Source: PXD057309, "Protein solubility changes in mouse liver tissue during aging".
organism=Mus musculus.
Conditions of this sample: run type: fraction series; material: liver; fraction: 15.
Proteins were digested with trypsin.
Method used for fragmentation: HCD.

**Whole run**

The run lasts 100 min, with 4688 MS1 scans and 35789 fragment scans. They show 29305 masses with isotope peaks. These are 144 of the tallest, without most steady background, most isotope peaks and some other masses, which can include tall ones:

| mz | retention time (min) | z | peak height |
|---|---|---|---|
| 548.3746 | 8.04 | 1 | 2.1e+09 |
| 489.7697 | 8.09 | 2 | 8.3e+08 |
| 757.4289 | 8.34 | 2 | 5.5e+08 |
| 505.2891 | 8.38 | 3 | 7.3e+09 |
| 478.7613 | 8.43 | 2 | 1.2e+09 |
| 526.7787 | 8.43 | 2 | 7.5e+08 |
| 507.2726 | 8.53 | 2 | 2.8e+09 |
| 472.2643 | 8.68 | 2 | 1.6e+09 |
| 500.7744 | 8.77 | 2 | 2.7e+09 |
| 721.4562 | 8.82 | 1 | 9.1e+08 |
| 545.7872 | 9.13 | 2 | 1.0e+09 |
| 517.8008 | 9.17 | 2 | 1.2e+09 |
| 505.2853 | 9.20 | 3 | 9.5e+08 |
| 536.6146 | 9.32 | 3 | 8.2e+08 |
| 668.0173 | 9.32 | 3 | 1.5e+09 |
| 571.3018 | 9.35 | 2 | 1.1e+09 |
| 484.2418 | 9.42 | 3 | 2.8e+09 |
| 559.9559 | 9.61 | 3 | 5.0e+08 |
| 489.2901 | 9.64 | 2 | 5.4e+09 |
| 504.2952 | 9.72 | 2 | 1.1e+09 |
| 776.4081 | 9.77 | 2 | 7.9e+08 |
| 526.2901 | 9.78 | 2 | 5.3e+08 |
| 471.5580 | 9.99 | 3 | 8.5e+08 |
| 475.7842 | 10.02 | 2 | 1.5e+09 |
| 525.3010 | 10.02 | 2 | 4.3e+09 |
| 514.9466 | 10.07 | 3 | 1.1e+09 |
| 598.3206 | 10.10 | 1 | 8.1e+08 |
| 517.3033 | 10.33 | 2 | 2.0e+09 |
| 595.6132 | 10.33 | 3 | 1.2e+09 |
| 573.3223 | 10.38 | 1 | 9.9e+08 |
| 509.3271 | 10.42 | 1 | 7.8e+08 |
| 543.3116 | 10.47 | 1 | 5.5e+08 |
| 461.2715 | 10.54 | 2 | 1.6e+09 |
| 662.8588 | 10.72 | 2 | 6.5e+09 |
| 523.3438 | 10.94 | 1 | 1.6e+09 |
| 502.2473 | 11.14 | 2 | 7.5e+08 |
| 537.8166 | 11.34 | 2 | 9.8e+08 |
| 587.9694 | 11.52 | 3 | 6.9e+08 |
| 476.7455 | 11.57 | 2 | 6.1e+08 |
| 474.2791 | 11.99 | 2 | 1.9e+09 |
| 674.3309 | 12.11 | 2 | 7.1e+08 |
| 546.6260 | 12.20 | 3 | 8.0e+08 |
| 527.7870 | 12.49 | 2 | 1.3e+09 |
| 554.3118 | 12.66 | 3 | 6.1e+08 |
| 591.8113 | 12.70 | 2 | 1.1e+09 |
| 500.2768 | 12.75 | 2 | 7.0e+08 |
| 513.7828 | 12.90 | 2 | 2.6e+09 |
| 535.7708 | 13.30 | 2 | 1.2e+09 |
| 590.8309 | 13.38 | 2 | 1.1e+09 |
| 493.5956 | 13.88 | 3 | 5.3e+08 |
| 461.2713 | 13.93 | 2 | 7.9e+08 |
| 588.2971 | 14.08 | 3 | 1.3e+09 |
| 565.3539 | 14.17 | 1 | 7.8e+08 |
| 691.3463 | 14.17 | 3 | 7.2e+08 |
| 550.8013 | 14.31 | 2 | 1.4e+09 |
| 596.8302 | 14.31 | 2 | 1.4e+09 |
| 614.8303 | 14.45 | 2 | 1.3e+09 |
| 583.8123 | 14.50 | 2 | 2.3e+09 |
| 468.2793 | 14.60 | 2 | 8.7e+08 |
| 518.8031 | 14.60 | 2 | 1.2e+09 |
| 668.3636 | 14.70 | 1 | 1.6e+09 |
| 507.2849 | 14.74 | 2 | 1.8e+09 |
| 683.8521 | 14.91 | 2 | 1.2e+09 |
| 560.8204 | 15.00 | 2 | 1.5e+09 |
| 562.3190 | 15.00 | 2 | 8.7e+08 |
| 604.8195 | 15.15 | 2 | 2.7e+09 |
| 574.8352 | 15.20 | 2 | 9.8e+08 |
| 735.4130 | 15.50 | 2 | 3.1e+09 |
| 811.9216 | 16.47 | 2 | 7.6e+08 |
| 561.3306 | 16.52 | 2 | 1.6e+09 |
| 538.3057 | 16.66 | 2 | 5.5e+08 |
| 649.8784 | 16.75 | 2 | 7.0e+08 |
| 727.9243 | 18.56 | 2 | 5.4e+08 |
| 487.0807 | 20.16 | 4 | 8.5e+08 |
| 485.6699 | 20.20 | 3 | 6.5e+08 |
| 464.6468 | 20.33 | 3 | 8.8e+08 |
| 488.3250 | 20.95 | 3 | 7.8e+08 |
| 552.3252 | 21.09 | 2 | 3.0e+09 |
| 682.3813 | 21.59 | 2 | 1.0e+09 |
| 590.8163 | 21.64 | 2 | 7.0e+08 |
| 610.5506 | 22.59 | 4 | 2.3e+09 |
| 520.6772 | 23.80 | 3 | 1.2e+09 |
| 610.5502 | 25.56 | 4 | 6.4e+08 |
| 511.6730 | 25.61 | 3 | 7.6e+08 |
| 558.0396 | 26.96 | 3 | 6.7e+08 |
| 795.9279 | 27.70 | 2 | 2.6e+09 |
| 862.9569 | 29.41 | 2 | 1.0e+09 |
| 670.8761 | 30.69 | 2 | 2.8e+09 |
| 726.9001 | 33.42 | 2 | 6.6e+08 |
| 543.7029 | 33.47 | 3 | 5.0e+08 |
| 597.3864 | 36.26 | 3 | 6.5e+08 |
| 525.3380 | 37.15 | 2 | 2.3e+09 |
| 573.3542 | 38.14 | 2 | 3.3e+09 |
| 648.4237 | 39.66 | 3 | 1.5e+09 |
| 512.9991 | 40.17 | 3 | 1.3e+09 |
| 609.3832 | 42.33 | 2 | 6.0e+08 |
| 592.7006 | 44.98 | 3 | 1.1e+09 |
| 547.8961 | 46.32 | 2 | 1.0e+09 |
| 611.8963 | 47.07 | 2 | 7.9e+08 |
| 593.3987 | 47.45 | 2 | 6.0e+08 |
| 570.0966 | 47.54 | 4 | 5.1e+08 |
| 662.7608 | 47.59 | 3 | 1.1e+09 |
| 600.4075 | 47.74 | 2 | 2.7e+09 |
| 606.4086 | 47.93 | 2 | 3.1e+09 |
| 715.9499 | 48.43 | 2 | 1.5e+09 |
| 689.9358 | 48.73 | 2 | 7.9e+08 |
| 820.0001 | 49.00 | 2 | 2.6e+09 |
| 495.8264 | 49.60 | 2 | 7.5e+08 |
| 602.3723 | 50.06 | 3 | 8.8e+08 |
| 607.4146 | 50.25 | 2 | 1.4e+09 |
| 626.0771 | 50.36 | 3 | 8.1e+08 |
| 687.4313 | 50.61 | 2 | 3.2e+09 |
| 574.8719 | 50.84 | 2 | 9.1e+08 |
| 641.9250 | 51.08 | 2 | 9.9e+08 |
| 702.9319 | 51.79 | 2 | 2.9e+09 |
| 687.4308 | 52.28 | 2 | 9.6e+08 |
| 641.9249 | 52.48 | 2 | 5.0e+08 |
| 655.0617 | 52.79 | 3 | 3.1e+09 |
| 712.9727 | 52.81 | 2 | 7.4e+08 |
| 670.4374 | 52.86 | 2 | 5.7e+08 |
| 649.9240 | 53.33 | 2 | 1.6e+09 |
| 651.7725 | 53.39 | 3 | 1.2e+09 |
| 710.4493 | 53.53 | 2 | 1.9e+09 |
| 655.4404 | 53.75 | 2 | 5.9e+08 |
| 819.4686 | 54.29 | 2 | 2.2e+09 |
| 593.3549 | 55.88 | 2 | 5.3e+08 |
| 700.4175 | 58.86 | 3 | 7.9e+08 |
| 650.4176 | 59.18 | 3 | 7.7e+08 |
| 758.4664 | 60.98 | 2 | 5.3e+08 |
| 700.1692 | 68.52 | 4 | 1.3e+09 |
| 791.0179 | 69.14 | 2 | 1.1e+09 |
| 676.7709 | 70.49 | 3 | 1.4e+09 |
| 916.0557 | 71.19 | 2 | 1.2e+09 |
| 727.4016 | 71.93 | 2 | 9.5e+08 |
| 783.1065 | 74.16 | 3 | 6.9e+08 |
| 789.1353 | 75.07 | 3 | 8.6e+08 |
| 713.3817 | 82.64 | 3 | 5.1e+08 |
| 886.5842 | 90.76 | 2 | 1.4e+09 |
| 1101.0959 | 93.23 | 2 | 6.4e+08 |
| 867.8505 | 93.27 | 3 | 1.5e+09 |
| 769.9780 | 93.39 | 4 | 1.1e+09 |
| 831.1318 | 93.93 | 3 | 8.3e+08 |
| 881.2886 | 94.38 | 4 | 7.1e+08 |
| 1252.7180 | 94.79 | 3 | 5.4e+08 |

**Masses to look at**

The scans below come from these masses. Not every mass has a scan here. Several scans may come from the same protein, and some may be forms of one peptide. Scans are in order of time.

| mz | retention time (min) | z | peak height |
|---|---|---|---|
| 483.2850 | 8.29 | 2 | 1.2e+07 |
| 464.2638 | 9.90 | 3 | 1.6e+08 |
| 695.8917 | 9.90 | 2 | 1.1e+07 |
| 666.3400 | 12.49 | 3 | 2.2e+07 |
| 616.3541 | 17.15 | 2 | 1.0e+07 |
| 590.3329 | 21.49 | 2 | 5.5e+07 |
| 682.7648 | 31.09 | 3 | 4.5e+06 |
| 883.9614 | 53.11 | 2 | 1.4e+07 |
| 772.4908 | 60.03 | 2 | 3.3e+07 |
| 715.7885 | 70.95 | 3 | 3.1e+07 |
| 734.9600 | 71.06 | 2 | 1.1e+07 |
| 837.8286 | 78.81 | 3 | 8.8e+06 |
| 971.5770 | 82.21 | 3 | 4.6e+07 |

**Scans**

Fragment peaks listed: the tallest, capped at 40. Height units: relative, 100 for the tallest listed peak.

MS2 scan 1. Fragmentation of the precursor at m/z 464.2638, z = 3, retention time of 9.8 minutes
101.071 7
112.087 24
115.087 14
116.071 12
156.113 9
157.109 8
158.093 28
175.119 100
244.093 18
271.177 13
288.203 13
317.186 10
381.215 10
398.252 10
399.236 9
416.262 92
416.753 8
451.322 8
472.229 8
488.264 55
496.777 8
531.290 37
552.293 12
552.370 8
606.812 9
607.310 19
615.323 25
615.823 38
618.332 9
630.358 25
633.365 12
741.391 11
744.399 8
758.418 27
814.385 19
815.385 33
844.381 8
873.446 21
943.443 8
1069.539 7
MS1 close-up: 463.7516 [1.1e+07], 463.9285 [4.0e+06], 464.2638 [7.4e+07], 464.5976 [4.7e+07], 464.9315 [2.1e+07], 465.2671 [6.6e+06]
Possible identities:
- [+304.2071]-GRDQVDQLR [99%]
Identified fragments: {"101.071": "immonium Q", "112.087": "immonium R-NH3", "157.109": "y(1)-H2O", "158.093": "y(1)-NH3", "175.119": "y(1)", "244.093": "internal DQ", "271.177": "y(2)-NH3", "288.203": "y(2)", "317.186": "b(3)++", "381.215": "b(4)++", "398.252": "y(3)-H2O", "399.236": "y(3)-NH3", "416.262": "y(3)", "488.264": "b(6)++", "531.290": "y(4)", "552.293": "b(7)++", "630.358": "y(5)", "633.365": "b(3)", "741.391": "y(6)-NH3", "744.399": "b(4)-NH3", "758.418": "y(6)", "873.446": "y(7)"}

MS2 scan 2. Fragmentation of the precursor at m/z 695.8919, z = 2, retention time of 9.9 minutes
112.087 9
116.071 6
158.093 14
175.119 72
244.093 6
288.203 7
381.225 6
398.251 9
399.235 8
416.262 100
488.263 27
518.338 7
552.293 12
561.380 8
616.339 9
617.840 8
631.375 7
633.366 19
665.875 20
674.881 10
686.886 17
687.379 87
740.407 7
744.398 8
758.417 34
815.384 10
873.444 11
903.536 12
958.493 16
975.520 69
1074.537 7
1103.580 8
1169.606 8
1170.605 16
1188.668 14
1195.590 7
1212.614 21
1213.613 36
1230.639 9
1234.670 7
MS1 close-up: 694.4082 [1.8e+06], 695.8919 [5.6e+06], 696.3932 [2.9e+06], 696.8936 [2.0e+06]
The same neutral mass as scan 1, in a different charge state and at about the same time. The peaks in common include scan 1's b(3), b(6)++, b(7)++, y(1), y(2), y(3), y(6) and y(7).
Possible identities:
- [+304.2071]-GRDQVDQLR [99%]
Identified fragments: {"112.087": "immonium R-NH3", "158.093": "y(1)-NH3", "175.119": "y(1)", "244.093": "internal DQ", "288.203": "y(2)", "398.251": "y(3)-H2O", "399.235": "y(3)-NH3", "416.262": "y(3)", "488.263": "b(6)++", "518.338": "b(2)", "552.293": "b(7)++", "616.339": "b(3)-NH3", "633.366": "b(3)", "686.886": "prec-H2O++", "687.379": "prec-NH3++", "740.407": "y(6)-H2O", "744.398": "b(4)-NH3", "758.417": "y(6)", "873.444": "y(7)", "958.493": "b(6)-NH3", "975.520": "b(6)", "1103.580": "b(7)"}

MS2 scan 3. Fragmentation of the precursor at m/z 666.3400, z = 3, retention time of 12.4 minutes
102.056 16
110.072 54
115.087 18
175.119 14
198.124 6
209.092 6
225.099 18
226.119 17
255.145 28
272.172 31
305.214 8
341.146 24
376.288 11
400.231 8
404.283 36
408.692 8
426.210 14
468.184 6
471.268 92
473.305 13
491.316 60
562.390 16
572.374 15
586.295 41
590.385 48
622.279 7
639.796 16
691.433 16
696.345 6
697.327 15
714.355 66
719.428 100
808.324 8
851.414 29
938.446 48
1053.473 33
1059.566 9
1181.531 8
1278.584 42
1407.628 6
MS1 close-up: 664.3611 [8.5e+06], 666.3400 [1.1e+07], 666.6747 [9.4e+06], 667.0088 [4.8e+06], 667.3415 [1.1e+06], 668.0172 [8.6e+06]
Possible identities:
- [+304.2071]-VSVEPQDSHQDAQPR [99%]
Identified fragments: {"102.056": "immonium E", "110.072": "immonium H", "175.119": "y(1)", "198.124": "internal PQ-CO", "225.099": "internal SH", "226.119": "internal PQ", "255.145": "y(2)-NH3", "272.172": "y(2)", "305.214": "cleaved tag", "341.146": "internal PQD", "376.288": "a(1)", "400.231": "y(3)", "404.283": "b(1)", "426.210": "y(7)++", "468.184": "internal QDSH", "471.268": "y(4)", "473.305": "b(2)-H2O", "491.316": "b(2)", "562.390": "a(3)", "572.374": "b(3)-H2O", "586.295": "y(5)", "590.385": "b(3)", "639.796": "y(11)++", "691.433": "a(4)", "696.345": "y(6)-H2O", "697.327": "y(6)-NH3", "714.355": "y(6)", "719.428": "b(4)", "851.414": "y(7)", "938.446": "y(8)", "1053.473": "y(9)", "1059.566": "b(7)", "1181.531": "y(10)", "1278.584": "y(11)", "1407.628": "y(12)"}

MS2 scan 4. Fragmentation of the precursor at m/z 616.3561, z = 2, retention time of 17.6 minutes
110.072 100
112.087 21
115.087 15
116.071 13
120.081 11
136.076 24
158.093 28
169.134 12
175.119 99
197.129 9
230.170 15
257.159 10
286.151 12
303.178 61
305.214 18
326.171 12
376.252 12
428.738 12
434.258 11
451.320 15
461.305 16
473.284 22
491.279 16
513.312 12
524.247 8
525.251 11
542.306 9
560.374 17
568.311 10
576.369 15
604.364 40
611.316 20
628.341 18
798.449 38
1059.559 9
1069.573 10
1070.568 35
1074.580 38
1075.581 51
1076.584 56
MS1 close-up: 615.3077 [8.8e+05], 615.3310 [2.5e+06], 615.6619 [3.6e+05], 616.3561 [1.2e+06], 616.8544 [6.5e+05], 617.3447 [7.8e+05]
Possible identities:
- [+304.2071]-EGLPVEQR [99%]
Identified fragments: {"112.087": "immonium R-NH3", "158.093": "y(1)-NH3", "175.119": "y(1)", "286.151": "y(2)-NH3", "303.178": "y(2)", "305.214": "cleaved tag", "326.171": "internal PVE", "434.258": "b(1)", "491.279": "b(2)", "576.369": "a(3)", "604.364": "b(3)", "611.316": "y(5)-NH3", "628.341": "y(5)", "798.449": "y(7)"}

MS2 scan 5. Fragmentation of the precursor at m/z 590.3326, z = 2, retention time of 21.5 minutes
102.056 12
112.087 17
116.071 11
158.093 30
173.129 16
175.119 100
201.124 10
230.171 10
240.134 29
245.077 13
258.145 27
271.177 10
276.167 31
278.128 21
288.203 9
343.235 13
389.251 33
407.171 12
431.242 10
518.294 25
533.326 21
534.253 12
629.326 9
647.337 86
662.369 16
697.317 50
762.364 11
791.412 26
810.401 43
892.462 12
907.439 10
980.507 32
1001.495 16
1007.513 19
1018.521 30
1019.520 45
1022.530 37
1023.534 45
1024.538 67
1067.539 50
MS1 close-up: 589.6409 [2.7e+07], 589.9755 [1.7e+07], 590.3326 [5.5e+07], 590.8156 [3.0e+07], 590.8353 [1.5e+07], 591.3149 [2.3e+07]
Possible identities:
- [+304.2071]-LDEETLR [99%]
Identified fragments: {"102.056": "immonium E", "112.087": "immonium R-NH3", "158.093": "y(1)-NH3", "175.119": "y(1)", "271.177": "y(2)-NH3", "288.203": "y(2)", "389.251": "y(3)", "518.294": "y(4)", "533.326": "b(2)", "629.326": "y(5)-H2O", "647.337": "y(5)", "662.369": "b(3)", "762.364": "y(6)", "791.412": "b(4)", "892.462": "b(5)"}

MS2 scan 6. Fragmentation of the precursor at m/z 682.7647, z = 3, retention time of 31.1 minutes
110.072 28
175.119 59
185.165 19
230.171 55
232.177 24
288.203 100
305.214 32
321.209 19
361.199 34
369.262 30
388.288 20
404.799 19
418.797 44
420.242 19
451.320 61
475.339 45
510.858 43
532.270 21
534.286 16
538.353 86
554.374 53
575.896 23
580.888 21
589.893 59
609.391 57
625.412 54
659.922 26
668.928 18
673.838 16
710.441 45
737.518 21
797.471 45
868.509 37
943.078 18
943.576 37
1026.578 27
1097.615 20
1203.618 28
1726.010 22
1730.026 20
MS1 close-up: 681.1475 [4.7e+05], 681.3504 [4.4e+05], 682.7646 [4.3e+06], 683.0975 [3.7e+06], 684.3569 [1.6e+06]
Possible identities:
- [+304.2071]-K[+304.2071]VLASAASTASK[+304.2071] [99%]
Identified fragments: {"305.214": "cleaved tag", "369.262": "b(1)++", "418.797": "b(2)++", "451.320": "y(1)", "475.339": "b(3)++", "510.858": "b(4)++", "538.353": "y(2)", "554.374": "b(5)++", "580.888": "b(6)-H2O++", "589.893": "b(6)++", "609.391": "y(3)", "625.412": "b(7)++", "659.922": "b(8)-H2O++", "668.928": "b(8)++", "710.441": "y(4)", "737.518": "b(1)", "797.471": "y(5)", "868.509": "y(6)", "1026.578": "y(8)", "1097.615": "y(9)"}

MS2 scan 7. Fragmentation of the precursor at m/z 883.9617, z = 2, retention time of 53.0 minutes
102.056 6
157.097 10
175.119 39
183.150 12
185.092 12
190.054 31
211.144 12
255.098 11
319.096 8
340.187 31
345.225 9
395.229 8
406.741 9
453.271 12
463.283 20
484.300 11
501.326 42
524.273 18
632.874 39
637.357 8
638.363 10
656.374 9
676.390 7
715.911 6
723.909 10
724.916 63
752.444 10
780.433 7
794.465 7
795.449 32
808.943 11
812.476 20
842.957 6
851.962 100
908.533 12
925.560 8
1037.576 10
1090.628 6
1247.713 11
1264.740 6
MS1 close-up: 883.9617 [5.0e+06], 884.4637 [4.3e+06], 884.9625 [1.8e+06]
Possible identities:
- [+42.0106]-M[+15.9949]EPSPLELPVDAVRR [99%]
Identified fragments: {"102.056": "immonium E", "157.097": "internal PS-CO", "175.119": "y(1)", "183.150": "internal PL-CO", "185.092": "internal PS", "190.054": "b(1)", "211.144": "internal PL", "255.098": "b(2)-CH4SO", "319.096": "b(2)", "340.187": "internal PLE", "395.229": "internal PSPL", "406.741": "y(7)++", "453.271": "internal PLEL", "463.283": "y(8)++", "484.300": "y(4)-NH3", "501.326": "y(4)", "524.273": "internal PSPLE", "632.874": "y(11)++", "637.357": "internal PSPLEL", "638.363": "internal PVDAVR", "676.390": "y(12)++", "715.911": "y(13)-H2O++", "724.916": "y(13)++", "780.433": "y(14)-H2O++", "794.465": "y(7)-H2O", "795.449": "y(7)-NH3", "812.476": "y(7)", "851.962": "prec-CH4SO++", "908.533": "y(8)-NH3", "925.560": "y(8)", "1037.576": "y(9)-NH3", "1247.713": "y(11)-NH3", "1264.740": "y(11)"}

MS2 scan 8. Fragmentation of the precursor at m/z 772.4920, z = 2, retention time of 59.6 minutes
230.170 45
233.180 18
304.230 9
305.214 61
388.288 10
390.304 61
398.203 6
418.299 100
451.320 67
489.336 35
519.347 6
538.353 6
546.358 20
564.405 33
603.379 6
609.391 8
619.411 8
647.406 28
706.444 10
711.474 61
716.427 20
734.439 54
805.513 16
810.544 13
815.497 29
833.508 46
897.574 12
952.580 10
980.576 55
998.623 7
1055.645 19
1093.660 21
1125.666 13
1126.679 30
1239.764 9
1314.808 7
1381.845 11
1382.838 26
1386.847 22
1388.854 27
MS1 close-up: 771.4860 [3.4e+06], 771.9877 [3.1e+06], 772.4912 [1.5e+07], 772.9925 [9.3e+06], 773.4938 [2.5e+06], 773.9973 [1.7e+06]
Possible identities:
- [+304.2071]-LAGTSVFLK[+304.2071] [99%]
Identified fragments: {"305.214": "cleaved tag", "390.304": "a(1)", "418.299": "b(1)", "451.320": "y(1)", "489.336": "b(2)", "546.358": "b(3)", "564.405": "y(2)", "619.411": "a(4)", "647.406": "b(4)", "706.444": "a(5)", "711.474": "y(3)", "716.427": "b(5)-H2O", "734.439": "b(5)", "805.513": "a(6)", "810.544": "y(4)", "815.497": "b(6)-H2O", "833.508": "b(6)", "897.574": "y(5)", "952.580": "a(7)", "980.576": "b(7)", "998.623": "y(6)", "1055.645": "y(7)", "1093.660": "b(8)", "1126.679": "y(8)"}

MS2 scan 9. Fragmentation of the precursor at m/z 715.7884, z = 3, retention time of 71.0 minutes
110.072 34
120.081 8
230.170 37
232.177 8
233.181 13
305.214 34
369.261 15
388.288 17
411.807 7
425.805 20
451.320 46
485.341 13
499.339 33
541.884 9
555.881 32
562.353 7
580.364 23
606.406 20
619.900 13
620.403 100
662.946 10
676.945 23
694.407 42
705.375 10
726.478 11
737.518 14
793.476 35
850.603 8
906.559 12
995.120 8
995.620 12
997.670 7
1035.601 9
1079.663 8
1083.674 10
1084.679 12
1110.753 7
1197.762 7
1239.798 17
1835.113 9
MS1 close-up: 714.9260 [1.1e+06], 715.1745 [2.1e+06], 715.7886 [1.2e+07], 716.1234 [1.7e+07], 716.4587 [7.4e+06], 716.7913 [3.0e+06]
Possible identities:
- [+304.2071]-K[+304.2071]LFLEIVNEK[+304.2071] [99%]
Identified fragments: {"120.081": "immonium F", "305.214": "cleaved tag", "369.261": "b(1)++", "425.805": "b(2)++", "451.320": "y(1)", "499.339": "b(3)++", "555.881": "b(4)++", "562.353": "y(2)-H2O", "580.364": "y(2)", "620.403": "b(5)++", "676.945": "b(6)++", "694.407": "y(3)", "726.478": "b(7)++", "737.518": "b(1)", "793.476": "y(4)", "850.603": "b(2)", "906.559": "y(5)", "997.670": "b(3)", "1035.601": "y(6)", "1110.753": "b(4)", "1239.798": "b(5)"}

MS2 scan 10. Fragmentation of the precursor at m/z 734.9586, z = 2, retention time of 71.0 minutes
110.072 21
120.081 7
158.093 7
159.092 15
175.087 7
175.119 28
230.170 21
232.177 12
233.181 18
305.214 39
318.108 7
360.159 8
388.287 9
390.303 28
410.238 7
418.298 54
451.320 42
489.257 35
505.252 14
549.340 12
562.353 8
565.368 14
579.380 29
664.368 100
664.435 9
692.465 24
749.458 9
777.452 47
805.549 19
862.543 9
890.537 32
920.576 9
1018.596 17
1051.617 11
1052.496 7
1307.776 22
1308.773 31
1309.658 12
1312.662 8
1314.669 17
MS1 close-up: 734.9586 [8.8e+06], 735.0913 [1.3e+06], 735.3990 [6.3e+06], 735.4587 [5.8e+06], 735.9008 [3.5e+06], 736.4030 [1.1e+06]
Possible identities:
- [+304.2071]-LMDLLQK[+304.2071] [99%]
Identified fragments: {"305.214": "cleaved tag", "360.159": "internal MDL", "390.303": "a(1)", "418.298": "b(1)", "451.320": "y(1)", "549.340": "b(2)", "562.353": "y(2)-NH3", "579.380": "y(2)", "664.368": "b(3)", "692.465": "y(3)", "749.458": "a(4)", "777.452": "b(4)", "805.549": "y(4)", "862.543": "a(5)", "890.537": "b(5)", "920.576": "y(5)", "1018.596": "b(6)", "1051.617": "y(6)"}

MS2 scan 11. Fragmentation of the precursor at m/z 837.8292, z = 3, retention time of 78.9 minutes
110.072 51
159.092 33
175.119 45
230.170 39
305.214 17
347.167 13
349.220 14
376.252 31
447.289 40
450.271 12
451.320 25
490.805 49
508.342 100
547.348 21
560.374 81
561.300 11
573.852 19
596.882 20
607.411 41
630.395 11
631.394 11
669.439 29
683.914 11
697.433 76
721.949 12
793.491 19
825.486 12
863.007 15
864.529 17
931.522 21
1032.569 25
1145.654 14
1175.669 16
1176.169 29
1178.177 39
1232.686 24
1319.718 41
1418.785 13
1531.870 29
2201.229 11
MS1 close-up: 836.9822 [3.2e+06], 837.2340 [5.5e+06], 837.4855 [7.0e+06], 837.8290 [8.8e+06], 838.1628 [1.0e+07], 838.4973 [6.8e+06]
Possible identities:
- [+304.2071]-AGK[+304.2071]DLVSSLTSGLLTIGDR [99%]
Identified fragments: {"175.119": "y(1)", "305.214": "cleaved tag", "347.167": "y(3)", "376.252": "b(1)", "490.805": "b(4)++", "547.348": "b(5)++", "561.300": "y(5)", "596.882": "b(6)++", "631.394": "b(7)-H2O++", "683.914": "b(8)++", "825.486": "b(11)-H2O++", "863.007": "b(12)++", "931.522": "y(9)", "1032.569": "y(10)", "1145.654": "y(11)", "1232.686": "y(12)", "1319.718": "y(13)", "1418.785": "y(14)", "1531.870": "y(15)"}

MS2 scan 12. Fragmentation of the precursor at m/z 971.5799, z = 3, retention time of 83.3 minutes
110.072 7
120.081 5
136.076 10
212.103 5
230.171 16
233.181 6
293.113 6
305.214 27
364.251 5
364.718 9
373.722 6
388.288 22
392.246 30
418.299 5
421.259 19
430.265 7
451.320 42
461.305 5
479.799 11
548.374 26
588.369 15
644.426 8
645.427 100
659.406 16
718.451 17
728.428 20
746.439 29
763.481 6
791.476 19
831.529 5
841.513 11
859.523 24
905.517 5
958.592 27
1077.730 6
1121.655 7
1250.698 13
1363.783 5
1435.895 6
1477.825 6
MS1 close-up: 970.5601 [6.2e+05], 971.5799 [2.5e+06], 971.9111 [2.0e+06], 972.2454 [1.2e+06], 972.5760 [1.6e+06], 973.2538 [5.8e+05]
Possible identities:
- [+304.2071]-SPVASIVYELNPNFK[+304.2071]PPK[+304.2071] [99%]
Identified fragments: {"120.081": "immonium F", "136.076": "immonium Y", "212.103": "internal NP", "293.113": "internal YE", "305.214": "cleaved tag", "364.251": "a(1)", "392.246": "b(1)", "451.320": "y(1)", "461.305": "a(2)", "548.374": "y(2)", "588.369": "b(3)", "645.427": "y(3)", "659.406": "b(4)", "718.451": "y(7)++", "728.428": "b(5)-H2O", "746.439": "b(5)", "791.476": "internal PNFK[+304.2071]", "831.529": "a(6)", "841.513": "b(6)-H2O", "859.523": "b(6)", "958.592": "b(7)", "1077.730": "y(4)", "1121.655": "b(8)", "1250.698": "b(9)", "1363.783": "b(10)", "1435.895": "y(7)", "1477.825": "b(11)"}

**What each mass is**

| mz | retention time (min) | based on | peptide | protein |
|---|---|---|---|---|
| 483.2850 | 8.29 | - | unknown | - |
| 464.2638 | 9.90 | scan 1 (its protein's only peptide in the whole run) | [+304.2071]-GRDQVDQLR | Cgn (rests on one peptide) |
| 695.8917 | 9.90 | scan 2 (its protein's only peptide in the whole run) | [+304.2071]-GRDQVDQLR | Cgn (rests on one peptide) |
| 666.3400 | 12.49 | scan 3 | [+304.2071]-VSVEPQDSHQDAQPR | Slco2b1 |
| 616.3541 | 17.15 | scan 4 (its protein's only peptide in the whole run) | [+304.2071]-EGLPVEQR | Fto (rests on one peptide) |
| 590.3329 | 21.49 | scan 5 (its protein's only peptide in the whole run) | [+304.2071]-LDEETLR | Thnsl2 (or a close relative) (rests on one peptide) |
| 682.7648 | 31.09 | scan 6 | [+304.2071]-K[+304.2071]VLASAASTASK[+304.2071] | Slco2b1 |
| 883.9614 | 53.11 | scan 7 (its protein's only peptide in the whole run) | [+42.0106]-M[+15.9949]EPSPLELPVDAVRR | Kynu (rests on one peptide) |
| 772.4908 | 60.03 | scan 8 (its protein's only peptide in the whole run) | [+304.2071]-LAGTSVFLK[+304.2071] | Sds (rests on one peptide) |
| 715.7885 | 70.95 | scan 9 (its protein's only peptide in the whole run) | [+304.2071]-K[+304.2071]LFLEIVNEK[+304.2071] | Abhd6 (rests on one peptide) |
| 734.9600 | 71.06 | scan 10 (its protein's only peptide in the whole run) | [+304.2071]-LMDLLQK[+304.2071] | Ddx41 (rests on one peptide) |
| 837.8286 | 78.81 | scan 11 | [+304.2071]-AGK[+304.2071]DLVSSLTSGLLTIGDR | Acly |
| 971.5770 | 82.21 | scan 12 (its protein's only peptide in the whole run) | [+304.2071]-SPVASIVYELNPNFK[+304.2071]PPK[+304.2071] | Nars1 (rests on one peptide) |

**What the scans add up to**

- Scans 3 and 6: 2 peptides of Solute carrier organic anion transporter family member 2B1 (Slco2b1, Q8BXB6). These scans cover residues 20-34 and 305-316 of its 683 residues.